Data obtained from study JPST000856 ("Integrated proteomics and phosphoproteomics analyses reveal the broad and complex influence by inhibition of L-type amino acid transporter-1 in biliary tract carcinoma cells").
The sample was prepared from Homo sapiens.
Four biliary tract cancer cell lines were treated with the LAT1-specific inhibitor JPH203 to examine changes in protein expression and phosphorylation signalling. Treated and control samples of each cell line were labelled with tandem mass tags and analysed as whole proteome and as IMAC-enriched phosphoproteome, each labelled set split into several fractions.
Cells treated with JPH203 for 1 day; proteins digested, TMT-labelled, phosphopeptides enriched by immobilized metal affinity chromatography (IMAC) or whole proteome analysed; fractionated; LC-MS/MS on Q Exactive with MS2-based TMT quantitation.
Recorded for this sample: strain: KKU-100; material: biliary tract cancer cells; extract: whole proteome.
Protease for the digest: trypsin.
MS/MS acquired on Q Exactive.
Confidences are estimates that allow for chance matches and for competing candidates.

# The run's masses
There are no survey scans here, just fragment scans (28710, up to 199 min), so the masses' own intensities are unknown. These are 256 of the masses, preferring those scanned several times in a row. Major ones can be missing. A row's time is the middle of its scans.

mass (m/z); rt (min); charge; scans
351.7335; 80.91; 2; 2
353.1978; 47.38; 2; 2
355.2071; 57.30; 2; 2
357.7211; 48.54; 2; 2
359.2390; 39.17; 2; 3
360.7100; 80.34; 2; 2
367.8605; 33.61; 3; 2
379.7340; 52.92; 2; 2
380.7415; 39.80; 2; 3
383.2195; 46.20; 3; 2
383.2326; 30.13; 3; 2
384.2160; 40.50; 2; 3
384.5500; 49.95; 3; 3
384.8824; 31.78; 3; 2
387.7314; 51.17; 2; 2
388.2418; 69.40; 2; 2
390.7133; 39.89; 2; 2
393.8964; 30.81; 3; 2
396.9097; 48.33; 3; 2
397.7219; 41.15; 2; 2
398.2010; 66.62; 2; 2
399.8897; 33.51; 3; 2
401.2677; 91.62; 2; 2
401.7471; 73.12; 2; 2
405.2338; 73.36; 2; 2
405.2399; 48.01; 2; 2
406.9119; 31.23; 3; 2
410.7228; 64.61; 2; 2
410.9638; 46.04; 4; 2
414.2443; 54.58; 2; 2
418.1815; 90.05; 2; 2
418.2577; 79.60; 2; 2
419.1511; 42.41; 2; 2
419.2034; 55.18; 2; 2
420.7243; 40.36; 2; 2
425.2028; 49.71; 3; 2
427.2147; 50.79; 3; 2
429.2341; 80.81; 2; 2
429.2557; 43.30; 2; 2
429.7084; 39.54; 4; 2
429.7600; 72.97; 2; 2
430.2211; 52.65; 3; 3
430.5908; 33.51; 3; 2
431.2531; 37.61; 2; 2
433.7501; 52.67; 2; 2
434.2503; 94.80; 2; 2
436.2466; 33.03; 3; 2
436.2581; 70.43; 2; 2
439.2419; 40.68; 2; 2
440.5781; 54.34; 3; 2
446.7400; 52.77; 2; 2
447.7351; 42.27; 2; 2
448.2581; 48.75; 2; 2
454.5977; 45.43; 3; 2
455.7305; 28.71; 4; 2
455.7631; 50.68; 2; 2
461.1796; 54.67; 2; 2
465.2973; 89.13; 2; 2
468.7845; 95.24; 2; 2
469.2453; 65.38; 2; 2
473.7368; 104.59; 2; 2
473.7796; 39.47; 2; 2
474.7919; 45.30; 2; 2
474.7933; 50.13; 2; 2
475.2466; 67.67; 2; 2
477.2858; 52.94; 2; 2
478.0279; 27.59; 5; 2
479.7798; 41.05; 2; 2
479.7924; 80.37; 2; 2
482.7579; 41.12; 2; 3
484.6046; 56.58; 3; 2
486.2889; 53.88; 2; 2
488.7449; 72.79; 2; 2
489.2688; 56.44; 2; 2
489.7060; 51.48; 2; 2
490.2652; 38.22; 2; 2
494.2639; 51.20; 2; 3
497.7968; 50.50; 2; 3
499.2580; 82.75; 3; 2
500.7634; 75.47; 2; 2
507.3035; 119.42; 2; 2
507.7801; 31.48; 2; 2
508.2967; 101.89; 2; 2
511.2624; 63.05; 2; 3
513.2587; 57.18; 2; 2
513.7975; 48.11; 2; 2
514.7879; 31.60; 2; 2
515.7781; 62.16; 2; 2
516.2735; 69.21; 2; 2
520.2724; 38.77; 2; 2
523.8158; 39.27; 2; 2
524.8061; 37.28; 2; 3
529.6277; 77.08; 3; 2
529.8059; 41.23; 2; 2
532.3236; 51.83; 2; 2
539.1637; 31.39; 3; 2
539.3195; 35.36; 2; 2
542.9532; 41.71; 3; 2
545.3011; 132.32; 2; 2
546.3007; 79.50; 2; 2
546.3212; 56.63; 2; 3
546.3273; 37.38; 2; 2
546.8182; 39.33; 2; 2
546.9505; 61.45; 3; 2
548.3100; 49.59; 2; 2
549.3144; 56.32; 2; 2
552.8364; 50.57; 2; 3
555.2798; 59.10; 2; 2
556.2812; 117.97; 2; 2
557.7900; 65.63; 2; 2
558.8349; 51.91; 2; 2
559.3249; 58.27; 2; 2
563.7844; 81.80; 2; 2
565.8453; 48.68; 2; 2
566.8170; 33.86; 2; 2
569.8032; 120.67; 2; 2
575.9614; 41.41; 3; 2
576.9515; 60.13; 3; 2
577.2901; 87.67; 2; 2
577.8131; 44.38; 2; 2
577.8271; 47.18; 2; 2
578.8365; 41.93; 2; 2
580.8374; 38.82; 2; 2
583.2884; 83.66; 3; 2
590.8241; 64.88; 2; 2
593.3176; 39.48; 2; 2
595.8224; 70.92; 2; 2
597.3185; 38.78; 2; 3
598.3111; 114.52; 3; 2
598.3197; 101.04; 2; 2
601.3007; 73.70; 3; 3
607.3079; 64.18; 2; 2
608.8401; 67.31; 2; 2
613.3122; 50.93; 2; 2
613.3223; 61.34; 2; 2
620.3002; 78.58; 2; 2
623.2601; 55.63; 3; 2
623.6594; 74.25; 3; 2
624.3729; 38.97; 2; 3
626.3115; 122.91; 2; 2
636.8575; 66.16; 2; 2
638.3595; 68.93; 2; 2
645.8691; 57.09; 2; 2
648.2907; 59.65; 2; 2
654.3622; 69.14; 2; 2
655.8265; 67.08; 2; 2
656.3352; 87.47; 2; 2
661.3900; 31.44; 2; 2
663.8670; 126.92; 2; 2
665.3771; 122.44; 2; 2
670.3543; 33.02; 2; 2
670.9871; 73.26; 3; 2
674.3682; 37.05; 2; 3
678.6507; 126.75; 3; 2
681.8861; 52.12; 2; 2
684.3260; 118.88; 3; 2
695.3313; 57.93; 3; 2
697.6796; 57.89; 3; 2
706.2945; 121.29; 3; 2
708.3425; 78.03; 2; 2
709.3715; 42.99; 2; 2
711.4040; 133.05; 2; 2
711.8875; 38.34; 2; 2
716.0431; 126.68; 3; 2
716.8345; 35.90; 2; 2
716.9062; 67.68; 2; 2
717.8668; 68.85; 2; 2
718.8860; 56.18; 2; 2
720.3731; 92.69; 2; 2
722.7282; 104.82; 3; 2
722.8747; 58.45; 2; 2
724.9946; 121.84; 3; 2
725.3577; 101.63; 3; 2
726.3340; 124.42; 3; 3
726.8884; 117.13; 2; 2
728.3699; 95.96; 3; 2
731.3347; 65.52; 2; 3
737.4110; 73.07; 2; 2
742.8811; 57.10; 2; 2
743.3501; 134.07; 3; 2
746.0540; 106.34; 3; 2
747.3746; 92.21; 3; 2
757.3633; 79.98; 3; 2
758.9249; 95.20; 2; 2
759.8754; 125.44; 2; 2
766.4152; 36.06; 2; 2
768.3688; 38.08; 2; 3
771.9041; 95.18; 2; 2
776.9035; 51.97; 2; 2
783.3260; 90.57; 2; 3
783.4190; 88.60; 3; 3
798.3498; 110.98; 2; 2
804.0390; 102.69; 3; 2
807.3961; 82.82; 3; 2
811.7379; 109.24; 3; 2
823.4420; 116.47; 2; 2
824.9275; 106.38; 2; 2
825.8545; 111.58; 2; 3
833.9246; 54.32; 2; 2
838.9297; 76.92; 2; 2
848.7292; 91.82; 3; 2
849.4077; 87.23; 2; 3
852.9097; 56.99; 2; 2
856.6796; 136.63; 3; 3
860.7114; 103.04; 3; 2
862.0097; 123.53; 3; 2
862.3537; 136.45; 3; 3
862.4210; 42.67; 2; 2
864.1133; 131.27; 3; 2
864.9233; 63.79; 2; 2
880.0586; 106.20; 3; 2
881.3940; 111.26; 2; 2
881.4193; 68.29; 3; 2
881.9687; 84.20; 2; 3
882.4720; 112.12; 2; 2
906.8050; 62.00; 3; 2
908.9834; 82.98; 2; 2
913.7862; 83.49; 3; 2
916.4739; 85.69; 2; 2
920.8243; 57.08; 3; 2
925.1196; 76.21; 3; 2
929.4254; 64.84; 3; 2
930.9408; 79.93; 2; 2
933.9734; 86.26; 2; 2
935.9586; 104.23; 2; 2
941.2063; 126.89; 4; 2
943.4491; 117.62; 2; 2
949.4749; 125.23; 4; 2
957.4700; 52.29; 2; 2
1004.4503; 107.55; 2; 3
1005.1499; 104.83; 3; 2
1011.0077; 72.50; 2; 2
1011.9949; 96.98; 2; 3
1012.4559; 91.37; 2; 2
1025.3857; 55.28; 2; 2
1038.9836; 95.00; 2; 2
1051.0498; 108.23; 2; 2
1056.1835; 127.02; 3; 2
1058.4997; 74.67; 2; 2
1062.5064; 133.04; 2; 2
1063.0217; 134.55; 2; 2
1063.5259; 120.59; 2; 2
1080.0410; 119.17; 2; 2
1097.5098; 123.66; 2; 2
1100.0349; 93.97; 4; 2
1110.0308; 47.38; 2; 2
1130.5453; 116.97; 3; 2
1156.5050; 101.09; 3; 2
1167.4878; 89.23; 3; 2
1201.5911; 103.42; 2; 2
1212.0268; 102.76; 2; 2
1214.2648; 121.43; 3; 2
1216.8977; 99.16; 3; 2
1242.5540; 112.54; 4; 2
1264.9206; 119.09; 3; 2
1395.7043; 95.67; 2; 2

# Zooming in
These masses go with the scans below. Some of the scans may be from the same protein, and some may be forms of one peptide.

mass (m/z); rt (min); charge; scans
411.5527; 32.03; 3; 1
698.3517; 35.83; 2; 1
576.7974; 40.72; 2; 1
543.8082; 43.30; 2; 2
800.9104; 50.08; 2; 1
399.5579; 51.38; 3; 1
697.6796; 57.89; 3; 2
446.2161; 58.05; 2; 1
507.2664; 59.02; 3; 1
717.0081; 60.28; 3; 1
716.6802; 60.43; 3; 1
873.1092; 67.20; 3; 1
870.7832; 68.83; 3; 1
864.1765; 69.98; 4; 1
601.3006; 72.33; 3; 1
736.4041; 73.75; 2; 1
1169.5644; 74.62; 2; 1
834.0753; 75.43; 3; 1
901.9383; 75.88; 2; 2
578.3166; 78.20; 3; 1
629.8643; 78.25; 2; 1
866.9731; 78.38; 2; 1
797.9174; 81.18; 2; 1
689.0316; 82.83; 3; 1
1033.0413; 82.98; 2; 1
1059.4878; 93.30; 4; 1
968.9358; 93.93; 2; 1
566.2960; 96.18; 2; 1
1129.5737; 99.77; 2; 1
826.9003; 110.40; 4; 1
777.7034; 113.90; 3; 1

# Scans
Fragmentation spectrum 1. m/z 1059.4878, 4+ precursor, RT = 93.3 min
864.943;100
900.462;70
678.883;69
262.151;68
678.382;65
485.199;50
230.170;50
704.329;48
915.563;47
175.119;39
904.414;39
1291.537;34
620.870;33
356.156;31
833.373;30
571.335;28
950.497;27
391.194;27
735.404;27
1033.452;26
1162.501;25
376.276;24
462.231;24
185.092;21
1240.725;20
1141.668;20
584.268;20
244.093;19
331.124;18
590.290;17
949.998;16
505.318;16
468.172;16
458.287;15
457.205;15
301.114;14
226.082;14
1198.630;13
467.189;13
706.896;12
Explained peaks: 175.119 y1 +R, 262.151 y2 +S, 391.194 y3 +E, 462.231 y4 +A, 590.290 y5 +Q, 704.329 y6 +N, 833.373 y7 +E, 904.414 y8 +A, 1033.452 y9 +E, 1162.501 y10 +E, 1291.537 y11 +E, 915.563 b4, 458.287 b4^2, 1141.668 b6 +PE, 571.335 b6^2, 1240.725 b7 +V, 620.870 b7^2, 678.382 b8^2 +N(deam), 706.896 b9^2 +G, 735.404 b10^2 +G, 864.943 b13^2 +SGD, 900.462 b14^2 +A, 949.998 b15^2 +V, 185.092 int(PS), 226.082 int(NE-H2O), 244.093 int(NE), 301.114 int(GNE), 331.124 int(SEN), 356.156 int(PSGN), 485.199 int(PSGNE), 584.268 int(PSGNEV), 230.170 whole tag, 678.883 b8^2+i, 950.497 b15^2+i
ID: (tmt)-AK(tmt)QEPEVN(deam)GGSGDAVPSGNEVSENMEEEAENQAESR isolated at M+1
Estimated probability: 50%
Other contenders: (tmt)-AK(tmt)QEPEVN(deam)GGSGDAVPSGN(deam)EVSENMEEEAENQAESR, 25%; (tmt)-AK(tmt)QEPEVN(deam)GGSGDAVPSGNEVSEN(deam)MEEEAENQAESR, 15%
From: Nuclear autoantigenic sperm protein (NASP, P49321)

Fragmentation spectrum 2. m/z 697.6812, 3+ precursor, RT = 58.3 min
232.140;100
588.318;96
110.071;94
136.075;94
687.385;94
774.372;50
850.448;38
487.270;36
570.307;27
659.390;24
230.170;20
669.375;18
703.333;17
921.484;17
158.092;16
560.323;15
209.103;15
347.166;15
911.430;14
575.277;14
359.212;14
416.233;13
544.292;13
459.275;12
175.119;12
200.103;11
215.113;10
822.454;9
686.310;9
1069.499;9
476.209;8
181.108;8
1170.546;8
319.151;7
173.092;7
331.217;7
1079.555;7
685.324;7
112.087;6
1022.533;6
Explained peaks: 175.119 y1 +R, 232.140 y2 +G, 347.166 y3 +D, 476.209 y4 +E, 575.277 y5 +V, 703.333 y6 +Q, 774.372 y7 +A, 911.430 y8 +H, 1069.499 y10 +GT, 1170.546 y11 +T, 359.212 b1 +(tmt)-E, 416.233 b2 +G, 487.270 b3 +A, 588.318 b4 +T, 687.385 b5 +V, 850.448 b6 +Y, 921.484 b7 +A, 1022.533 b8 +T, 1079.555 b9 +G, 158.092 y1-NH3, 215.113 y2-NH3, 685.324 y6-H2O, 686.310 y6-NH3, 570.307 b4-H2O, 669.375 b5-H2O, 331.217 a1, 459.275 a3, 560.323 a4, 659.390 a5, 822.454 a6, 173.092 int(AT), 181.108 int(HA-CO), 200.103 int(AQ), 209.103 int(HA), 110.071 imm. H, 112.087 imm. R-NH3, 136.075 imm. Y, 230.170 whole tag
ID: (tmt)-EGATVYATGTHAQVEDGR
Estimated probability: 99%
From: Pyrroline-5-carboxylate reductase 1, mitochondrial (PYCR1, P32322)

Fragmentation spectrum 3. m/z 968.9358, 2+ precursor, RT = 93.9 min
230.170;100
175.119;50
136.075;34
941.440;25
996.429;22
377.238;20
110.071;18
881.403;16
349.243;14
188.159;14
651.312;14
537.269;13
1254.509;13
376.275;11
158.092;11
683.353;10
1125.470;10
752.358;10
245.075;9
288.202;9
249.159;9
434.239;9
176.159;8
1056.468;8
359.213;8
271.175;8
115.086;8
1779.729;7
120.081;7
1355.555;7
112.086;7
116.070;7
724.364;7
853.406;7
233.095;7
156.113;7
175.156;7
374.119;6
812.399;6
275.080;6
Explained peaks: 175.119 y1 +R, 288.202 y2 +L, 683.353 y5 +TMY, 812.399 y6 +E, 941.440 y7 +E, 1056.468 y8 +D, 377.238 b1 +(tmt)-F, 537.269 b2 +C(cam), 651.312 b3 +N, 752.358 b4 +T, 881.403 b5 +E, 996.429 b6 +D, 1125.470 b7 +E, 1254.509 b8 +E, 1355.555 b9 +T, 158.092 y1-NH3, 271.175 y2-NH3, 434.239 y3-NH3, 349.243 a1, 724.364 a4, 853.406 a5, 233.095 int(TM), 245.075 int(ED), 275.080 int(C(cam)N), 374.119 int(EDE), 112.086 imm. R-NH3, 120.081 imm. F, 136.075 imm. Y, 230.170 whole tag
ID: (tmt)-FC(cam)NTEDEETMYLR
Estimated probability: 99%
From: STING ER exit protein (STEEP1, Q9H5V9)

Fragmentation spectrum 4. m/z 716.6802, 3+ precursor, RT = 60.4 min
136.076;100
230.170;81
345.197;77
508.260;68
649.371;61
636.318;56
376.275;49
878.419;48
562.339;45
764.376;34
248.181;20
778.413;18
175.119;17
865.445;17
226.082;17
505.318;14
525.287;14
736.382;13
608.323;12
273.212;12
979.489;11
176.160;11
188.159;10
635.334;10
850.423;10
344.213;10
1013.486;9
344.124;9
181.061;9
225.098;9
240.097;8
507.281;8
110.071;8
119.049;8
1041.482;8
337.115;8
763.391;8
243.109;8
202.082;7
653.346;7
Explained peaks: 376.275 y1 +K(tmt), 505.318 y2 +E, 562.339 y3 +G, 649.371 y4 +S, 778.413 y5 +E, 865.445 y6 +S, 979.489 y7 +N, 345.197 b1 +(tmt)-N(deam), 508.260 b2 +Y, 636.318 b3 +Q, 764.376 b4 +Q, 878.419 b5 +N, 1041.482 b6 +Y, 608.323 a3, 736.382 a4, 850.423 a5, 1013.486 a6, 202.082 int(NS), 243.109 int(QN), 136.076 imm. Y, 230.170 whole tag
ID: (tmt)-N(deam)YQQNYQNSESGEK(tmt)
Estimated probability: 95%
From: Y-box-binding protein 1 (YBX1, P67809)

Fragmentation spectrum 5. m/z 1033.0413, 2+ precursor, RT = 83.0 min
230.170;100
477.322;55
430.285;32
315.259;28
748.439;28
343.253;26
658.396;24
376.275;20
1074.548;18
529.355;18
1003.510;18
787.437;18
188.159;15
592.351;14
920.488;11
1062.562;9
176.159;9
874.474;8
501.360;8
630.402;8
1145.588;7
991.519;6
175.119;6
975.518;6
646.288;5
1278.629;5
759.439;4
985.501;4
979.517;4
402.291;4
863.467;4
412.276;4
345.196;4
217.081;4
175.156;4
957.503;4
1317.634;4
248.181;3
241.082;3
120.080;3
Explained peaks: 376.275 y1 +K(tmt), 477.322 y2 +T, 592.351 y3 +D, 748.439 y5 +GV, 863.467 y6 +D, 920.488 y7 +G, 991.519 y8 +A, 1062.562 y9 +A, 1278.629 y11 +SE, 343.253 b1 +(tmt)-L, 430.285 b2 +S, 529.355 b3 +V, 658.396 b4 +E, 787.437 b5 +E, 874.474 b6 +S, 1003.510 b7 +E, 1074.548 b8 +A, 1145.588 b9 +A, 1317.634 b11 +GD, 412.276 b2-H2O, 985.501 b7-H2O, 315.259 a1, 402.291 a2, 501.360 a3, 630.402 a4, 759.439 a5, 975.518 a7, 217.081 int(ES), 230.170 whole tag
ID: (tmt)-LSVEESEAAGDGVDTK(tmt)
Estimated probability: 99%
From: Nuclear autoantigenic sperm protein (NASP, P49321)

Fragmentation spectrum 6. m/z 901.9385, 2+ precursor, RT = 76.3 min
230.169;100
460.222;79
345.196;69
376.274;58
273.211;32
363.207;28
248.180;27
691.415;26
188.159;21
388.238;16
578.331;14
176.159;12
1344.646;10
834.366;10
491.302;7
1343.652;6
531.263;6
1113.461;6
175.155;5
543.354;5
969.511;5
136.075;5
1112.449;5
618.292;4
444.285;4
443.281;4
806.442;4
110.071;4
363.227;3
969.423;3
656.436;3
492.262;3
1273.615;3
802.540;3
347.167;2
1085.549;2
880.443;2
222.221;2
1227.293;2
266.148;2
Explained peaks: 376.274 y1 +K(tmt), 491.302 y2 +D, 578.331 y3 +S, 691.415 y4 +L, 806.442 y5 +D, 969.511 y6 +Y, 1343.652 y10, 345.196 b1 +(tmt)-N(deam), 460.222 b2 +N(deam), 531.263 b3 +A, 618.292 b4 +S, 834.366 b6 +TD, 1112.449 b8 +YD, 136.075 imm. Y, 230.169 whole tag, 1113.461 b8+i
ID: (tmt)-N(deam)N(deam)ASTDYDLSDK(tmt)
Estimated probability: 99%
From: Large ribosomal subunit protein uL3 (RPL3, P39023)

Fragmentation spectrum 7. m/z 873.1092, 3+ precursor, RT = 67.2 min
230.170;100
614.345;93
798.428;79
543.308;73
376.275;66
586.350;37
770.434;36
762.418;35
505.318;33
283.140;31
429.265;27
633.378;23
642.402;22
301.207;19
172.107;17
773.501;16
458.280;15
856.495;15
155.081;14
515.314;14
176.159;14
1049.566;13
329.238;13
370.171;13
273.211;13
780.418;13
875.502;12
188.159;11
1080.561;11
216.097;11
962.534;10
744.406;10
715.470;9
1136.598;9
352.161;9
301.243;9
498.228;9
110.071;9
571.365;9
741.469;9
Explained peaks: 376.275 y1 +K(tmt), 505.318 y2 +E, 633.378 y3 +Q, 762.418 y4 +E, 875.502 y5 +L, 962.534 y6 +S, 1049.566 y7 +S, 1136.598 y8 +S, 301.207 b1 +(tmt)-A, 429.265 b2 +Q, 543.308 b3 +N, 614.345 b4 +A, 798.428 b6 +PS, 1080.561 b9 +PGQ, 744.406 y4-H2O, 780.418 b6-H2O, 273.211 a1, 515.314 a3, 586.350 a4, 770.434 a6, 155.081 int(PG), 216.097 int(QS), 283.140 int(NAP), 370.171 int(NAPS), 498.228 int(PGQSQ), 230.170 whole tag
ID: (tmt)-AQNAPSPGQSQADSSSLEQEK(tmt)
Estimated probability: 99%
From: Myotubularin-related protein 5 (SBF1, O95248)

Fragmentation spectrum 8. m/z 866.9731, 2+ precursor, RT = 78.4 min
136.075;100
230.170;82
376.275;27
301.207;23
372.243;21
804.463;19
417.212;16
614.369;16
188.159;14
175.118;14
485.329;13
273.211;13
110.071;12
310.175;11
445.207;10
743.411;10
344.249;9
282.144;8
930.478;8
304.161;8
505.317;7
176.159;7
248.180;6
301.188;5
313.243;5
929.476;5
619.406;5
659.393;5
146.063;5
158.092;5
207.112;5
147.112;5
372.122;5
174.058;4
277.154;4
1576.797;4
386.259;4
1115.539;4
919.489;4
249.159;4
Explained peaks: 376.275 y1 +K(tmt), 505.317 y2 +E, 804.463 y5 +GEI, 919.489 y6 +N(deam), 301.207 b1 +(tmt)-A, 372.243 b2 +A, 485.329 b3 +L, 614.369 b4 +E, 743.411 b5 +E, 929.476 b7 +AN(deam), 1115.539 b9 +GE, 273.211 a1, 344.249 a2, 230.170 whole tag
ID: (tmt)-AALEEAN(deam)GEIEK(tmt)
Estimated probability: 99%
From: Mixed lineage kinase domain-like protein (MLKL, Q8NB16)

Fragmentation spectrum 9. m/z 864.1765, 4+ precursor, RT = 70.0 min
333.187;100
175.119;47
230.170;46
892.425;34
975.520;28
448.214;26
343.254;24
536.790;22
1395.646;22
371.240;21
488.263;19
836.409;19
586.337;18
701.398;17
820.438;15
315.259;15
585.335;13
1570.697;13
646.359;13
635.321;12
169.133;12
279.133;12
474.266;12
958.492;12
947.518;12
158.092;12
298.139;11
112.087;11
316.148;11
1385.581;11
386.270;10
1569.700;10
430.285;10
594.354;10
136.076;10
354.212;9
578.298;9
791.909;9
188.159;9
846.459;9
Explained peaks: 175.119 y1 +R, 371.240 y3 +PV, 635.321 y12^2, 386.270 b1 +(tmt)-R, 975.520 b6, 488.263 b6^2, 536.790 b7^2 +P, 791.909 b12^2, 158.092 y1-NH3, 354.212 y3-NH3, 594.354 b3-NH3, 958.492 b6-NH3, 947.518 a6, 112.087 imm. R-NH3, 136.076 imm. Y, 230.170 whole tag
ID: (tmt)-RPQYSNPPVQGEVMEGADN(deam)QGAGEQGRPVR
Estimated probability: 20%
Other contenders: (tmt)-RPQYSNPPVQGEVMEGADNQGAGEQ(deam)GRPVR, 20%; (tmt)-RPQYSNPPVQGEVMEGADNQ(deam)GAGEQGRPVR, 15%
From: Y-box-binding protein 1 (YBX1, P67809), if the peptide is right

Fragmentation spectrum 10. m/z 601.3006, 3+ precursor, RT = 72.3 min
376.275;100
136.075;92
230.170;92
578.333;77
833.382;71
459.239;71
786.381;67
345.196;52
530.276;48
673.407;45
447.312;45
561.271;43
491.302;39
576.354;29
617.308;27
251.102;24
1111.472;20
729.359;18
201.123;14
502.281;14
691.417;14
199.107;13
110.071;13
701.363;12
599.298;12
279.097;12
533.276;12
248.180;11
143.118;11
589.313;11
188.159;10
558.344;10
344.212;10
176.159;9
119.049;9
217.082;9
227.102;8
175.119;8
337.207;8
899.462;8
Compared with scan 6, this peptide measures about 0.98 Da lighter. Shared peaks include that scan's b1, y1, y2, y3 and y4. Moved by the same mass: that scan's b2 to 459.239, b3 to 530.276, b4 to 617.308, b6 to 833.382, b8 to 1111.472.
Explained peaks: 376.275 y1 +K(tmt), 491.302 y2 +D, 578.333 y3 +S, 691.417 y4 +L, 345.196 b1 +(tmt)-N(deam), 459.239 b2 +N, 530.276 b3 +A, 617.308 b4 +S, 833.382 b6 +TD, 1111.472 b8 +YD, 673.407 y4-H2O, 337.207 y4-H2O^2, 599.298 b4-H2O, 502.281 a3, 589.313 a4, 201.123 int(LS), 217.082 int(TD), 251.102 int(DY-CO), 279.097 int(DY), 136.075 imm. Y, 230.170 whole tag
ID: (tmt)-N(deam)NASTDYDLSDK(tmt)
Estimated probability: 75%
Other contenders: (tmt)-NN(deam)ASTDYDLSDK(tmt), 25%
From: Large ribosomal subunit protein uL3 (RPL3, P39023)

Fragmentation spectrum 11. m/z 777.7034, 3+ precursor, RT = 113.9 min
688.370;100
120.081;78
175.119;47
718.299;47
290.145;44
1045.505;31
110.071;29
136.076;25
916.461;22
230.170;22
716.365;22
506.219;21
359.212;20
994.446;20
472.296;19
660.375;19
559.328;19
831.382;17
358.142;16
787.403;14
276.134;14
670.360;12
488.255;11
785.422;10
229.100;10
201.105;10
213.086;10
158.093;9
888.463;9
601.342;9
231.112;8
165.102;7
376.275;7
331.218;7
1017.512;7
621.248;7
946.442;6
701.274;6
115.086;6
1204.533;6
Explained peaks: 175.119 y1 +R, 290.145 y2 +D, 506.219 y4 +TD, 621.248 y5 +D, 718.299 y6 +P, 831.382 y7 +L, 994.446 y8 +Y, 359.212 b1 +(tmt)-E, 472.296 b2 +L, 559.328 b3 +S, 688.370 b4 +E, 785.422 b5 +P, 158.093 y1-NH3, 701.274 y6-NH3, 670.360 b4-H2O, 331.218 a1, 660.375 a4, 213.086 int(PD), 276.134 int(FQ), 120.081 imm. F, 136.076 imm. Y, 230.170 whole tag
ID: (tmt)-ELSEPM(ox)EFQYLPDTDDR isolated at M+1
Estimated probability: 90%
From: Transcription factor p65 (RELA, Q04206)

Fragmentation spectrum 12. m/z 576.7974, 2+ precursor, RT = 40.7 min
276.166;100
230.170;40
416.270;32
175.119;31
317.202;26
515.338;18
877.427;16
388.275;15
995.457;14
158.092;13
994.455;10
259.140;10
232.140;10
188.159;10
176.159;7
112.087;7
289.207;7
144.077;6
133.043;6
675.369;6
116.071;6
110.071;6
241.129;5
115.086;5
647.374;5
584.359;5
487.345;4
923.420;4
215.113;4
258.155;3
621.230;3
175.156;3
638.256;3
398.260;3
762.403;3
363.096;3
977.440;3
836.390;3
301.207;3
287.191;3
Explained peaks: 175.119 y1 +R, 276.166 y2 +T, 638.256 y5 +C(cam)SD, 836.390 y7 +VV, 317.202 b1 +(tmt)-S, 416.270 b2 +V, 515.338 b3 +V, 675.369 b4 +C(cam), 762.403 b5 +S, 877.427 b6 +D, 158.092 y1-NH3, 258.155 y2-H2O, 259.140 y2-NH3, 621.230 y5-NH3, 398.260 b2-H2O, 289.207 a1, 388.275 a2, 487.345 a3, 647.374 a4, 363.096 int(C(cam)SD), 112.087 imm. R-NH3, 133.043 imm. C(cam), 230.170 whole tag
ID: (tmt)-SVVC(cam)SDTR
Estimated probability: 99%
From: STING ER exit protein (STEEP1, Q9H5V9)

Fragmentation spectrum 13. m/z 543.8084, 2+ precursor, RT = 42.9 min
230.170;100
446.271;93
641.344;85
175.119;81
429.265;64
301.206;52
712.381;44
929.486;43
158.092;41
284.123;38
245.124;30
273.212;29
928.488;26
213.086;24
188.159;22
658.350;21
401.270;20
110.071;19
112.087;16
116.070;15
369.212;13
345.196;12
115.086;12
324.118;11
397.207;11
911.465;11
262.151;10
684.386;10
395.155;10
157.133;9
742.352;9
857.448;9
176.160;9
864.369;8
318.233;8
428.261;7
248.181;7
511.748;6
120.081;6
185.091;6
Explained peaks: 175.119 y1 +R, 262.151 y2 +S, 446.271 y4 +AI, 658.350 y6 +PD, 301.206 b1 +(tmt)-A, 429.265 b2 +Q, 641.344 b4 +PD, 712.381 b5 +A, 158.092 y1-NH3, 245.124 y2-NH3, 428.261 y4-H2O, 273.212 a1, 401.270 a2, 684.386 a5, 185.091 int(PD-CO), 213.086 int(PD), 284.123 int(PDA), 397.207 int(PDAI), 112.087 imm. R-NH3, 230.170 whole tag
ID: (tmt)-AQPDAISR
Estimated probability: 99%
From: Myotubularin-related protein 5 (SBF1, O95248)

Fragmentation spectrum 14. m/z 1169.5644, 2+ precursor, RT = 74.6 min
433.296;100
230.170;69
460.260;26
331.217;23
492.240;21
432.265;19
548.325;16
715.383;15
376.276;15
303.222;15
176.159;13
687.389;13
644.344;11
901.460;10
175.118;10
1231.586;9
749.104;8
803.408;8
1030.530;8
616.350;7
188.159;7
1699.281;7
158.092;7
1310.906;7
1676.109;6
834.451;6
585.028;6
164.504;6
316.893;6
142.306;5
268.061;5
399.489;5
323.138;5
Explained peaks: 376.276 y1 +K(tmt), 433.296 y2 +G, 548.325 y3 +N(deam), 834.451 y6 +ANT, 331.217 b1 +(tmt)-T, 460.260 b2 +E, 644.344 b4 +PS, 715.383 b5 +A, 901.460 b6 +W, 1231.586 b9 +SQD, 303.222 a1, 432.265 a2, 616.350 a4, 687.389 a5, 230.170 whole tag
ID: (tmt)-TEPSAWSQDTGDANTN(deam)GK(tmt)
Estimated probability: 85%
From: Protein LYRIC (MTDH, Q86UE4)

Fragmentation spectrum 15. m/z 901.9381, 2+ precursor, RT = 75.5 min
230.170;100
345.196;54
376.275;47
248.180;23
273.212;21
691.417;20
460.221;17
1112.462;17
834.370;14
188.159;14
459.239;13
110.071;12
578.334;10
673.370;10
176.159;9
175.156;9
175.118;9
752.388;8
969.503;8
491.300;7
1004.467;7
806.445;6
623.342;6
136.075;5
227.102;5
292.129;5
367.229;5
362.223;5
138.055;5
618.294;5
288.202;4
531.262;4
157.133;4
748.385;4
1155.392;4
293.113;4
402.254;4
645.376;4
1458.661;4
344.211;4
Same precursor as scan 6. The peaks in common include scan 6's b6, b8, y1, y2, y3, y4, y5 and y6.
Explained peaks: 376.275 y1 +K(tmt), 491.300 y2 +D, 578.334 y3 +S, 691.417 y4 +L, 806.445 y5 +D, 969.503 y6 +Y, 1458.661 y11, 345.196 b1 +(tmt)-N(deam), 460.221 b2 +N(deam), 531.262 b3 +A, 618.294 b4 +S, 834.370 b6 +TD, 1112.462 b8 +YD, 136.075 imm. Y, 230.170 whole tag
ID: (tmt)-N(deam)N(deam)ASTDYDLSDK(tmt)
Estimated probability: 99%
From: Large ribosomal subunit protein uL3 (RPL3, P39023)

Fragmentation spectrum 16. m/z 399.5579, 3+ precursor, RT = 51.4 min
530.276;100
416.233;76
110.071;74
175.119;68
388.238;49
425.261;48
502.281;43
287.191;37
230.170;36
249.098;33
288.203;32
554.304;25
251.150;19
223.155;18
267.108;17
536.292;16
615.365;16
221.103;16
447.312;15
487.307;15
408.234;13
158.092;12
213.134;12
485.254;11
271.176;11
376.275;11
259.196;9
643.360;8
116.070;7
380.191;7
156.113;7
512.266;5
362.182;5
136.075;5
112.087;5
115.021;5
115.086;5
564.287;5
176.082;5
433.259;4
Explained peaks: 175.119 y1 +R, 288.203 y2 +L, 425.261 y3 +H, 213.134 y3^2, 554.304 y4 +E, 287.191 b1 +(tmt)-G, 416.233 b2 +E, 530.276 b3 +N, 643.360 b4 +L, 158.092 y1-NH3, 271.176 y2-NH3, 408.234 y3-NH3, 536.292 y4-H2O, 512.266 b3-H2O, 259.196 a1, 388.238 a2, 502.281 a3, 615.365 a4, 223.155 int(HL-CO), 249.098 int(EH-H2O), 251.150 int(HL), 267.108 int(EH), 362.182 int(LEH-H2O), 380.191 int(LEH), 110.071 imm. H, 112.087 imm. R-NH3, 230.170 whole tag
ID: (tmt)-GENLEHLR
Estimated probability: 99%
From: Vesicle-associated membrane protein 8 (VAMP8, Q9BV40)

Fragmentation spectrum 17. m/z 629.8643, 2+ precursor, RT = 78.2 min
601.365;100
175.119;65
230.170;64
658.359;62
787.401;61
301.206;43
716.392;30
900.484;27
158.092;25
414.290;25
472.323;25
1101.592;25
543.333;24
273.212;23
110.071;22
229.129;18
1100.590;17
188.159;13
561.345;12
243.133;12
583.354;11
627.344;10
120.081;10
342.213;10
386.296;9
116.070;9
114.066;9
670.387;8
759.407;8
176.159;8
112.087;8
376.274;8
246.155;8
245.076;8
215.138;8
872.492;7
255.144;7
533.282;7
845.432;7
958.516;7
Explained peaks: 175.119 y1 +R, 246.155 y2 +A, 472.323 y4 +LL, 601.365 y5 +E, 716.392 y6 +N(deam), 845.432 y7 +E, 958.516 y8 +I, 301.206 b1 +(tmt)-A, 414.290 b2 +I, 543.333 b3 +E, 658.359 b4 +N(deam), 787.401 b5 +E, 900.484 b6 +L, 158.092 y1-NH3, 229.129 y2-NH3, 342.213 y3-NH3, 583.354 y5-H2O, 273.212 a1, 386.296 a2, 759.407 a5, 872.492 a6, 215.138 int(IE-CO), 243.133 int(IE), 245.076 int(EN(deam)), 112.087 imm. R-NH3, 230.170 whole tag
ID: (tmt)-AIEN(deam)ELLAR
Estimated probability: 99%
From: Glutathione synthetase (GSS, P48637)

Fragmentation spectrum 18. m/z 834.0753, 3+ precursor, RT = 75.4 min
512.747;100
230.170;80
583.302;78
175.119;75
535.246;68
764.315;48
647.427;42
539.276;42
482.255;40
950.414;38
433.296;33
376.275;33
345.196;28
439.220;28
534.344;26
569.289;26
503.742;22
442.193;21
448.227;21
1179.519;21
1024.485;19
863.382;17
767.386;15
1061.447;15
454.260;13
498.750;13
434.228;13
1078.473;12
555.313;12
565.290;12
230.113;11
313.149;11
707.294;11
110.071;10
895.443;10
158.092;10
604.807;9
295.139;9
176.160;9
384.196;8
Explained peaks: 175.119 y1 +R, 535.246 y5, 707.294 y7 +GD, 764.315 y8 +G, 863.382 y9 +V, 950.414 y10 +S, 1078.473 y11 +Q, 1179.519 y12 +T, 345.196 b1 +(tmt)-D, 482.255 b2 +H, 583.302 b3 +T, 767.386 b5 +PS, 384.196 b5^2, 895.443 b6 +Q, 448.227 b6^2, 1024.485 b7 +E, 512.747 b7^2, 569.289 b8^2 +L, 604.807 b9^2 +A, 158.092 y1-NH3, 1061.447 y11-NH3, 565.290 b3-H2O, 439.220 b6-H2O^2, 503.742 b7-H2O^2, 454.260 a2, 555.313 a3, 230.113 int(TQ), 295.139 int(PSQ-H2O), 313.149 int(PSQ), 442.193 int(PSQE), 110.071 imm. H, 230.170 whole tag
ID: (tmt)-DHTPSQELALTQSVGGDSSADR
Estimated probability: 99%
From: N(6)-adenosine-methyltransferase catalytic subunit METTL3 (METTL3, Q86U44)

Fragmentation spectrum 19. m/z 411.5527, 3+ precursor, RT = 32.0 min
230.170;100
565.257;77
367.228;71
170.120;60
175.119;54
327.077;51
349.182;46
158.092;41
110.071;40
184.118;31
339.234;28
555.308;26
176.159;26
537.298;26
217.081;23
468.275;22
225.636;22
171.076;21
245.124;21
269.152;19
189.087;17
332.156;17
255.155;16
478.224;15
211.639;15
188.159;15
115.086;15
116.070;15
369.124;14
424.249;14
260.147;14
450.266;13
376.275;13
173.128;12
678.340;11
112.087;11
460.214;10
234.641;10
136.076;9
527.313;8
Explained peaks: 175.119 y1 +R, 349.182 y3 +SS, 478.224 y4 +E, 565.257 y5 +S, 678.340 y6 +I, 367.228 b1 +(tmt)-H, 184.118 b1^2, 468.275 b2 +T, 234.641 b2^2, 555.308 b3 +S, 158.092 y1-NH3, 245.124 y2-NH3, 332.156 y3-NH3, 460.214 y4-H2O, 450.266 b2-H2O, 225.636 b2-H2O^2, 537.298 b3-H2O, 269.152 b3-H2O^2, 339.234 a1, 527.313 a3, 171.076 int(TS-H2O), 189.087 int(TS), 217.081 int(SE), 110.071 imm. H, 112.087 imm. R-NH3, 230.170 whole tag
ID: (tmt)-HTSISESSR
Estimated probability: 99%
From: Utrophin (UTRN, P46939)

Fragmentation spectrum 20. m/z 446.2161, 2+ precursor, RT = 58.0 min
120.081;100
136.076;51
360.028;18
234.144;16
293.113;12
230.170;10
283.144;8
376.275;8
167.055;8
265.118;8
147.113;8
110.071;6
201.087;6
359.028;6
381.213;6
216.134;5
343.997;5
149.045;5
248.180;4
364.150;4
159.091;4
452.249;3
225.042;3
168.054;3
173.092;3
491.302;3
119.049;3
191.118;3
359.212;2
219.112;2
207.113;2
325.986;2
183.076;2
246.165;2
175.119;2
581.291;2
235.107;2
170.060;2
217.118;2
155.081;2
Explained peaks: none
ID: unknown

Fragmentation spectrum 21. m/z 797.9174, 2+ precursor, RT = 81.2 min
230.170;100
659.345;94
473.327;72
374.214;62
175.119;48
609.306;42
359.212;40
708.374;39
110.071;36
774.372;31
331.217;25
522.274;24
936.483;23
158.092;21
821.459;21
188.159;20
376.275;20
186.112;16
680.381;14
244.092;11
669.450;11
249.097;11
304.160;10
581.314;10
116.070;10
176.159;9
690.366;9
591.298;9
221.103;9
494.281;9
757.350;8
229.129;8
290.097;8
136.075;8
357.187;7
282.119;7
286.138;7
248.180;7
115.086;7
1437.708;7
Explained peaks: 175.119 y1 +R, 374.214 y3 +QA, 659.345 y6 +AVD, 774.372 y7 +N(deam), 359.212 b1 +(tmt)-E, 522.274 b2 +Y, 609.306 b3 +S, 708.374 b4 +V, 821.459 b5 +L, 936.483 b6 +N(deam), 158.092 y1-NH3, 229.129 y2-NH3, 357.187 y3-NH3, 757.350 y7-NH3, 591.298 b3-H2O, 690.366 b4-H2O, 331.217 a1, 494.281 a2, 581.314 a3, 680.381 a4, 244.092 int(DQ), 286.138 int(N(deam)AV), 136.075 imm. Y, 230.170 whole tag
ID: (tmt)-EYSVLN(deam)AVDQAR
Estimated probability: 99%
From: Utrophin (UTRN, P46939)

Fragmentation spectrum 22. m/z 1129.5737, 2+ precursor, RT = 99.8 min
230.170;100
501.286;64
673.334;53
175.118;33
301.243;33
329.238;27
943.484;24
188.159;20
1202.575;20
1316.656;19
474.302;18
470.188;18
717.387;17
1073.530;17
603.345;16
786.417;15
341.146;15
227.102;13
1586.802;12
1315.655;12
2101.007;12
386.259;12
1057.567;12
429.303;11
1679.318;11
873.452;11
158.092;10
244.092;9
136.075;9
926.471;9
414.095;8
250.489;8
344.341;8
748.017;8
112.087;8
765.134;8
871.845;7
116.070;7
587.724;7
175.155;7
Explained peaks: 175.118 y1 +R, 474.302 y4 +VSL, 603.345 y5 +E, 717.387 y6 +N, 943.484 y8 +PE, 329.238 b1 +(tmt)-V, 386.259 b2 +G, 501.286 b3 +D, 673.334 b5 +GD, 786.417 b6 +L, 873.452 b7 +S, 1073.530 b9 +AE, 1202.575 b10 +E, 1315.655 b11 +I, 158.092 y1-NH3, 926.471 b8-H2O, 301.243 a1, 227.102 int(PE), 244.092 int(EN), 341.146 int(PEN), 470.188 int(PENE), 112.087 imm. R-NH3, 230.170 whole tag, 1316.656 b11+i
ID: (tmt)-VGDGDLSAEEIPENEVSLR
Estimated probability: 99%
From: Ribosomal RNA processing protein 1 homolog B (RRP1B, Q14684)

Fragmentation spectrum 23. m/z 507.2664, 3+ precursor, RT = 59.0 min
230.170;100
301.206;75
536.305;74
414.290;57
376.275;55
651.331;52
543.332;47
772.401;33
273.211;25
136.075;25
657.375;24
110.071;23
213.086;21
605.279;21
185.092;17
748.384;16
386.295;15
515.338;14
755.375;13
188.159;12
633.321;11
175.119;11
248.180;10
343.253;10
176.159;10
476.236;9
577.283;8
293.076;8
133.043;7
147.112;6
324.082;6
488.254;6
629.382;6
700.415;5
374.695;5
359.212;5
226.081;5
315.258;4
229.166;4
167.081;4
Explained peaks: 376.275 y1 +K(tmt), 536.305 y2 +C(cam), 651.331 y3 +D, 748.384 y4 +P, 374.695 y4^2, 301.206 b1 +(tmt)-A, 414.290 b2 +L, 543.332 b3 +E, 657.375 b4 +N, 772.401 b5 +D, 633.321 y3-H2O, 755.375 b5-NH3, 273.211 a1, 386.295 a2, 515.338 a3, 629.382 a4, 185.092 int(DP-CO), 213.086 int(DP), 133.043 imm. C(cam), 230.170 whole tag
ID: (tmt)-ALENDPDC(cam)K(tmt)
Estimated probability: 99%
From: Plastin-1 (PLS1, Q14651)

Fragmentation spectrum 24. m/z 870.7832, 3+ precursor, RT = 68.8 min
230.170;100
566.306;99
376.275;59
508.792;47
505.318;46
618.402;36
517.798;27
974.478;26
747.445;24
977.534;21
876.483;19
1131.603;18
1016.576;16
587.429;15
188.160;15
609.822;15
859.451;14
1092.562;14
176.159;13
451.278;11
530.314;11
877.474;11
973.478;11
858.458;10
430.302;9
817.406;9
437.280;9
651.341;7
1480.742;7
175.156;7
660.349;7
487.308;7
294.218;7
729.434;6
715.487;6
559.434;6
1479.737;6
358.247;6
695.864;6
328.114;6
Explained peaks: 376.275 y1 +K(tmt), 505.318 y2 +E, 618.402 y3 +L, 747.445 y4 +E, 876.483 y5 +E, 977.534 y6 +T, 1092.562 y7 +D, 1479.737 y11, 587.429 b1 +(tmt)-K(tmt), 294.218 b1^2, 715.487 b2 +Q, 358.247 b2^2, 451.278 b4^2 +GE, 1016.576 b5 +D, 508.792 b5^2, 1131.603 b6 +N(deam), 566.306 b6^2, 609.822 b7^2 +S, 660.349 b8^2 +T, 695.864 b9^2 +A, 817.406 b11^2 +QD, 487.308 y2-H2O, 729.434 y4-H2O, 651.341 b8-H2O^2, 559.434 a1, 230.170 whole tag, 1480.742 y11+i
ID: (tmt)-K(tmt)QGEDN(deam)STAQDTEELEK(tmt)
Estimated probability: 99%
From: Protein LYRIC (MTDH, Q86UE4)

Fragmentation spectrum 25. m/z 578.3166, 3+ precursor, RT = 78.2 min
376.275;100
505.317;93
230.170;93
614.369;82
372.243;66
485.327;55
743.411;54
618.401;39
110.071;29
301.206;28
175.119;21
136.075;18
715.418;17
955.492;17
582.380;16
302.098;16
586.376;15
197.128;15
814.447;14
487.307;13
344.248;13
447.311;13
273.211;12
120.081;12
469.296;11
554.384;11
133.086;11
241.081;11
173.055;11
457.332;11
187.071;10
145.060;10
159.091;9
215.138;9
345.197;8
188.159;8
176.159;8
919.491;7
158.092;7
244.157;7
Same neutral mass as scan 8, in a different charge state and at about the same time. The peaks in common include that scan's b1, b2, b3, b4, b5, y1, y2 and y6.
Explained peaks: 376.275 y1 +K(tmt), 505.317 y2 +E, 618.401 y3 +I, 919.491 y6 +N(deam)GE, 301.206 b1 +(tmt)-A, 372.243 b2 +A, 485.327 b3 +L, 614.369 b4 +E, 743.411 b5 +E, 814.447 b6 +A, 487.307 y2-H2O, 244.157 y2-H2O^2, 273.211 a1, 344.248 a2, 457.332 a3, 586.376 a4, 715.418 a5, 145.060 int(N(deam)G-CO), 173.055 int(N(deam)G), 187.071 int(AN(deam)), 302.098 int(N(deam)GE), 230.170 whole tag
ID: (tmt)-AALEEAN(deam)GEIEK(tmt)
Estimated probability: 95%
From: Mixed lineage kinase domain-like protein (MLKL, Q8NB16)

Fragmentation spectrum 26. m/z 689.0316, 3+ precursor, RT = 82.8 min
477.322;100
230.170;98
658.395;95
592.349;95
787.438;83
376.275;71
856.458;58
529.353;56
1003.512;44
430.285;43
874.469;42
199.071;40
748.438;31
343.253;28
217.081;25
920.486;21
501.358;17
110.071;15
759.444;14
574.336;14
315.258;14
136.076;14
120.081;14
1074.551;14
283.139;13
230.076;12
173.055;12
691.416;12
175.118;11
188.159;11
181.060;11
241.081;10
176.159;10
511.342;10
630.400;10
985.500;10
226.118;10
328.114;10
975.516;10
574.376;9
The same neutral mass as scan 5, in a different charge state and at about the same time. The peaks in common include that scan's b6, b7, b8, y1, y2, y3, y5 and y7.
Explained peaks: 376.275 y1 +K(tmt), 477.322 y2 +T, 592.349 y3 +D, 691.416 y4 +V, 748.438 y5 +G, 920.486 y7 +GD, 343.253 b1 +(tmt)-L, 430.285 b2 +S, 529.353 b3 +V, 658.395 b4 +E, 787.438 b5 +E, 874.469 b6 +S, 1003.512 b7 +E, 1074.551 b8 +A, 574.336 y3-H2O, 511.342 b3-H2O, 856.458 b6-H2O, 985.500 b7-H2O, 315.258 a1, 501.358 a3, 630.400 a4, 759.444 a5, 975.516 a7, 173.055 int(GD), 199.071 int(ES-H2O), 217.081 int(ES), 230.076 int(GDG), 230.170 whole tag
ID: (tmt)-LSVEESEAAGDGVDTK(tmt)
Estimated probability: 99%
From: Nuclear autoantigenic sperm protein (NASP, P49321)

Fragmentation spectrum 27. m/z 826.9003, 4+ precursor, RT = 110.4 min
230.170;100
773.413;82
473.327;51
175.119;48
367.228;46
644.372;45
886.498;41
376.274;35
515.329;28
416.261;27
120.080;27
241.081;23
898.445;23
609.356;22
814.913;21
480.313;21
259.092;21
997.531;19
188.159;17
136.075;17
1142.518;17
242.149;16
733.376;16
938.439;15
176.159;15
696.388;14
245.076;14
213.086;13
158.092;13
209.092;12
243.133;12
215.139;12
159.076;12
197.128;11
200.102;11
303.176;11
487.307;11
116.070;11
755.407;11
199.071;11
Explained peaks: 175.119 y1 +R, 303.176 y2 +Q, 416.261 y3 +L, 515.329 y4 +V, 644.372 y5 +E, 773.413 y6 +E, 886.498 y7 +I, 367.228 b1 +(tmt)-H, 480.313 b2 +L, 609.356 b3 +E, 696.388 b4 +S, 898.445 b6 +SD, 1142.518 b8 +ED, 814.913 b10^2 +EK(tmt), 158.092 y1-NH3, 755.407 y6-H2O, 997.531 y8-NH3, 159.076 int(SA), 200.102 int(AQ), 215.139 int(LE-CO), 241.081 int(EE-H2O), 242.149 int(QI), 243.133 int(LE), 245.076 int(DE), 259.092 int(EE), 487.307 int(EK(tmt)), 733.376 int(DEK(tmt)M), 230.170 whole tag
ID: (tmt)-HLESSDEDEK(tmt)MDEESAQIEEVLQR
Estimated probability: 99%
From: Utrophin (UTRN, P46939)

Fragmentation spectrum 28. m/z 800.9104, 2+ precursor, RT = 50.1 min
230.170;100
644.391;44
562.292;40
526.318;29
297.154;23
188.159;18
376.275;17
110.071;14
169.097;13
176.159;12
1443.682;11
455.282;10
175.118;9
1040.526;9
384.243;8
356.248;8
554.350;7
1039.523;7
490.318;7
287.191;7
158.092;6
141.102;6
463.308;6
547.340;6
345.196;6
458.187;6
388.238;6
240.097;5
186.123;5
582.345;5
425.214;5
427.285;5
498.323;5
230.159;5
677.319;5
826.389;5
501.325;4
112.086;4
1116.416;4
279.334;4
Explained peaks: 175.118 y1 +R, 562.292 y6, 677.319 y7 +N(deam), 384.243 b2 +(tmt)-PG, 582.345 b4 +PT, 1039.523 b9, 158.092 y1-NH3, 356.248 a2, 554.350 a4, 112.086 imm. R-NH3, 230.170 whole tag, 1040.526 b9+i
ID: (tmt)-PGPTPSGTN(deam)VGSSGR
Estimated probability: 85%
From: Protein transport protein Sec61 subunit beta (SEC61B, P60468)

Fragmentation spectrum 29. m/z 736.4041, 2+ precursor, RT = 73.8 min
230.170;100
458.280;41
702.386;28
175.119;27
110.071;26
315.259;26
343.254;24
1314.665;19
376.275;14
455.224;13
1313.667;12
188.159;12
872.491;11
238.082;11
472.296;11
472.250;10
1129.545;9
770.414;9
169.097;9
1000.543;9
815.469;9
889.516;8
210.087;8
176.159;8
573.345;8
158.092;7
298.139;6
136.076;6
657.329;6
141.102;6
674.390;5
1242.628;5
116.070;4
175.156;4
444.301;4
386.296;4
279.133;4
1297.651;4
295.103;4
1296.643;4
Explained peaks: 175.119 y1 +R, 472.250 y4 +PAE, 657.329 y6 +GQ, 770.414 y7 +L, 1129.545 y10 +ETE, 343.254 b1 +(tmt)-L, 472.296 b2 +E, 573.345 b3 +T, 702.386 b4 +E, 815.469 b5 +L, 872.491 b6 +G, 1000.543 b7 +Q, 158.092 y1-NH3, 455.224 y4-NH3, 315.259 a1, 444.301 a2, 674.390 a4, 298.139 int(PAE), 230.170 whole tag
ID: (tmt)-LETELGQPAER
Estimated probability: 99%
From: Myotubularin-related protein 5 (SBF1, O95248)

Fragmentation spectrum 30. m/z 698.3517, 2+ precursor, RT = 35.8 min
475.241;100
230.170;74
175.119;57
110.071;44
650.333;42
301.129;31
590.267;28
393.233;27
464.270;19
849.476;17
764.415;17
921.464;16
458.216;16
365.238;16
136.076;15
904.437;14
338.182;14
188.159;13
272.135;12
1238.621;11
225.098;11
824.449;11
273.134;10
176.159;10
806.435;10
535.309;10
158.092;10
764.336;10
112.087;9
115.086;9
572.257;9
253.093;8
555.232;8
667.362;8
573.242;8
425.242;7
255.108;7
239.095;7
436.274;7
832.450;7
Explained peaks: 175.119 y1 +R, 338.182 y2 +Y, 475.241 y3 +H, 590.267 y4 +N(deam), 393.233 b1 +(tmt)-Y, 464.270 b2 +A, 535.309 b3 +A, 650.333 b4 +D, 806.435 b5 +R, 921.464 b6 +N(deam), 158.092 y1-NH3, 458.216 y3-NH3, 572.257 y4-H2O, 573.242 y4-NH3, 904.437 b6-NH3, 365.238 a1, 436.274 a2, 225.098 int(N(deam)H-CO), 253.093 int(N(deam)H), 272.135 int(DR), 273.134 int(HY-CO), 301.129 int(HY), 110.071 imm. H, 112.087 imm. R-NH3, 136.076 imm. Y, 230.170 whole tag
ID: (tmt)-YAADRN(deam)HYR
Estimated probability: 99%
From: Y-box-binding protein 1 (YBX1, P67809)

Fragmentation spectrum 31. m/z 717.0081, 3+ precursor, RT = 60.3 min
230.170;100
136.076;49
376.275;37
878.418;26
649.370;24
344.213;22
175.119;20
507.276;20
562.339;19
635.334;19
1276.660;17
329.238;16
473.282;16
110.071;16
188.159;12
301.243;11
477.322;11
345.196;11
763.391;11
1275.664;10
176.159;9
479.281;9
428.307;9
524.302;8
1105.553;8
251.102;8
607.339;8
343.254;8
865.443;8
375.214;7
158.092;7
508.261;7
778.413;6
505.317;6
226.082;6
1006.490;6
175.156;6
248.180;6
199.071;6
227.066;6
Relative to scan 4, the neutral mass is about 0.98 Da heavier. Shared peaks include that scan's b5, y1, y2, y3, y4, y5 and y6.
Explained peaks: 376.275 y1 +K(tmt), 505.317 y2 +E, 562.339 y3 +G, 649.370 y4 +S, 778.413 y5 +E, 865.443 y6 +S, 344.213 b1 +(tmt)-N, 507.276 b2 +Y, 635.334 b3 +Q, 763.391 b4 +Q, 878.418 b5 +N(deam), 479.281 a2, 607.339 a3, 136.076 imm. Y, 230.170 whole tag
ID: (tmt)-NYQQN(deam)YQN(deam)SESGEK(tmt)
Estimated probability: 80%
Other contenders: (tmt)-NYQQN(deam)YQ(deam)NSESGEK(tmt), 15%
From: Y-box-binding protein 1 (YBX1, P67809)

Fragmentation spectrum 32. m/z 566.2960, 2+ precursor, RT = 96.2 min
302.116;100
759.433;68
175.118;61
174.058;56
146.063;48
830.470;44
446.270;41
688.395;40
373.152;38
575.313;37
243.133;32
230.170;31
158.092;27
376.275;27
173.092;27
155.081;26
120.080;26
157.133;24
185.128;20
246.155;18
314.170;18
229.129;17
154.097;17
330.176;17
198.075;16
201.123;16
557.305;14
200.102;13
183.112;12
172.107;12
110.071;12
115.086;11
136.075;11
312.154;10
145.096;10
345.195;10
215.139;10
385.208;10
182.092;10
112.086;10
Explained peaks: 175.118 y1 +R, 246.155 y2 +A, 446.270 y4 +VT, 575.313 y5 +E, 688.395 y6 +L, 759.433 y7 +A, 830.470 y8 +A, 174.058 b1 +(ac)-M, 302.116 b2 +Q, 373.152 b3 +A, 158.092 y1-NH3, 229.129 y2-NH3, 330.176 y3-NH3, 557.305 y5-H2O, 146.063 a1, 145.096 int(TA-CO), 155.081 int(TA-H2O), 157.133 int(AL-CO), 172.107 int(QA-CO), 173.092 int(TA), 183.112 int(VT-H2O), 185.128 int(AL), 200.102 int(QA), 201.123 int(VT), 215.139 int(LE-CO), 243.133 int(LE), 314.170 int(ALE), 385.208 int(AALE), 112.086 imm. R-NH3
ID: (ac)-MQAALEVTAR
Estimated probability: 99%
From: Coiled-coil-helix-coiled-coil-helix domain-containing protein 5 (CHCHD5, Q9BSY4)

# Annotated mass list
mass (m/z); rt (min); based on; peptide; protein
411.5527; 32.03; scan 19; (tmt)-HTSISESSR; UTRN
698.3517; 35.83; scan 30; (tmt)-YAADRN(deam)HYR; YBX1
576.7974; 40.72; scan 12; (tmt)-SVVC(cam)SDTR; STEEP1
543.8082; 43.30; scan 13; (tmt)-AQPDAISR; SBF1
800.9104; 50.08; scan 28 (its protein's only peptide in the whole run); (tmt)-PGPTPSGTN(deam)VGSSGR; SEC61B (rests on one peptide)
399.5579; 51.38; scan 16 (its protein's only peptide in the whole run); (tmt)-GENLEHLR; VAMP8 (rests on one peptide)
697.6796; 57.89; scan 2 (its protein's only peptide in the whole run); (tmt)-EGATVYATGTHAQVEDGR; PYCR1 (rests on one peptide)
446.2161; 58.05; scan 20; not assigned; -
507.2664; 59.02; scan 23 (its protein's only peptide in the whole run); (tmt)-ALENDPDC(cam)K(tmt); PLS1 (rests on one peptide)
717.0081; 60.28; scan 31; (tmt)-NYQQN(deam)YQN(deam)SESGEK(tmt) (site uncertain); YBX1
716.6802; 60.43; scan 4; (tmt)-N(deam)YQQNYQNSESGEK(tmt); YBX1
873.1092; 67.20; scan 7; (tmt)-AQNAPSPGQSQADSSSLEQEK(tmt); SBF1
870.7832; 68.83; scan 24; (tmt)-K(tmt)QGEDN(deam)STAQDTEELEK(tmt); MTDH
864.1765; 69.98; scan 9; (tmt)-RPQYSNPPVQGEVMEGADN(deam)QGAGEQGRPVR (only a guess); YBX1, if the peptide is right
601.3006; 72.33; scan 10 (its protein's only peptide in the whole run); (tmt)-N(deam)NASTDYDLSDK(tmt) (site uncertain); RPL3 (rests on one peptide)
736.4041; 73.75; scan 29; (tmt)-LETELGQPAER; SBF1
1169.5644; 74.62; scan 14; (tmt)-TEPSAWSQDTGDANTN(deam)GK(tmt); MTDH
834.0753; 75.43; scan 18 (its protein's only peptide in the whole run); (tmt)-DHTPSQELALTQSVGGDSSADR; METTL3 (rests on one peptide)
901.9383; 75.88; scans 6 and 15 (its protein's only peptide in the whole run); (tmt)-N(deam)N(deam)ASTDYDLSDK(tmt); RPL3 (rests on one peptide)
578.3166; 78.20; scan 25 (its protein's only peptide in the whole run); (tmt)-AALEEAN(deam)GEIEK(tmt); MLKL (rests on one peptide)
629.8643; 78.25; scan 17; (tmt)-AIEN(deam)ELLAR; GSS
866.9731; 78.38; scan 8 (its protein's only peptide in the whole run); (tmt)-AALEEAN(deam)GEIEK(tmt); MLKL (rests on one peptide)
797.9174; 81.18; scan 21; (tmt)-EYSVLN(deam)AVDQAR; UTRN
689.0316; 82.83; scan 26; (tmt)-LSVEESEAAGDGVDTK(tmt); NASP
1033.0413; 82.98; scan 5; (tmt)-LSVEESEAAGDGVDTK(tmt); NASP
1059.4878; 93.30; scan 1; (tmt)-AK(tmt)QEPEVN(deam)GGSGDAVPSGNEVSENMEEEAENQAESR isolated at M+1 (modification uncertain); NASP
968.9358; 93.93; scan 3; (tmt)-FC(cam)NTEDEETMYLR; STEEP1
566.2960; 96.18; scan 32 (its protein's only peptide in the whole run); (ac)-MQAALEVTAR; CHCHD5 (rests on one peptide)
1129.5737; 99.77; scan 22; (tmt)-VGDGDLSAEEIPENEVSLR; RRP1B
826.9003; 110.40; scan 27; (tmt)-HLESSDEDEK(tmt)MDEESAQIEEVLQR; UTRN
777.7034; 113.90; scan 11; (tmt)-ELSEPM(ox)EFQYLPDTDDR isolated at M+1; RELA

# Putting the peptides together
- Scans 1, 5 and 26: 2 peptides of Nuclear autoantigenic sperm protein (NASP, P49321). These scans cover residues 427-442 and 735-770 of its 788 residues.
- Scans 3 and 12: 2 peptides of STING ER exit protein (STEEP1, Q9H5V9). These scans cover residues 8-15 and 68-80 of its 222 residues.
- Scans 4, 30 and 31: 2 peptides of Y-box-binding protein 1 (YBX1, P67809). These scans cover residues 138-146 and 157-170 of its 324 residues. Scan 9 may belong here too.
- Scans 7, 13 and 29: 3 peptides of Myotubularin-related protein 5 (SBF1, O95248). These scans cover residues 1224-1244, 1646-1653 and 1661-1671 of its 1868 residues.
- Scans 14 and 24: 2 peptides of Protein LYRIC (MTDH, Q86UE4). These scans cover residues 317-334 and 451-467 of its 582 residues.
- Scans 19, 21 and 27: 3 peptides of Utrophin (UTRN, P46939). These scans cover residues 823-831, 1792-1815 and 2613-2624 of its 3433 residues.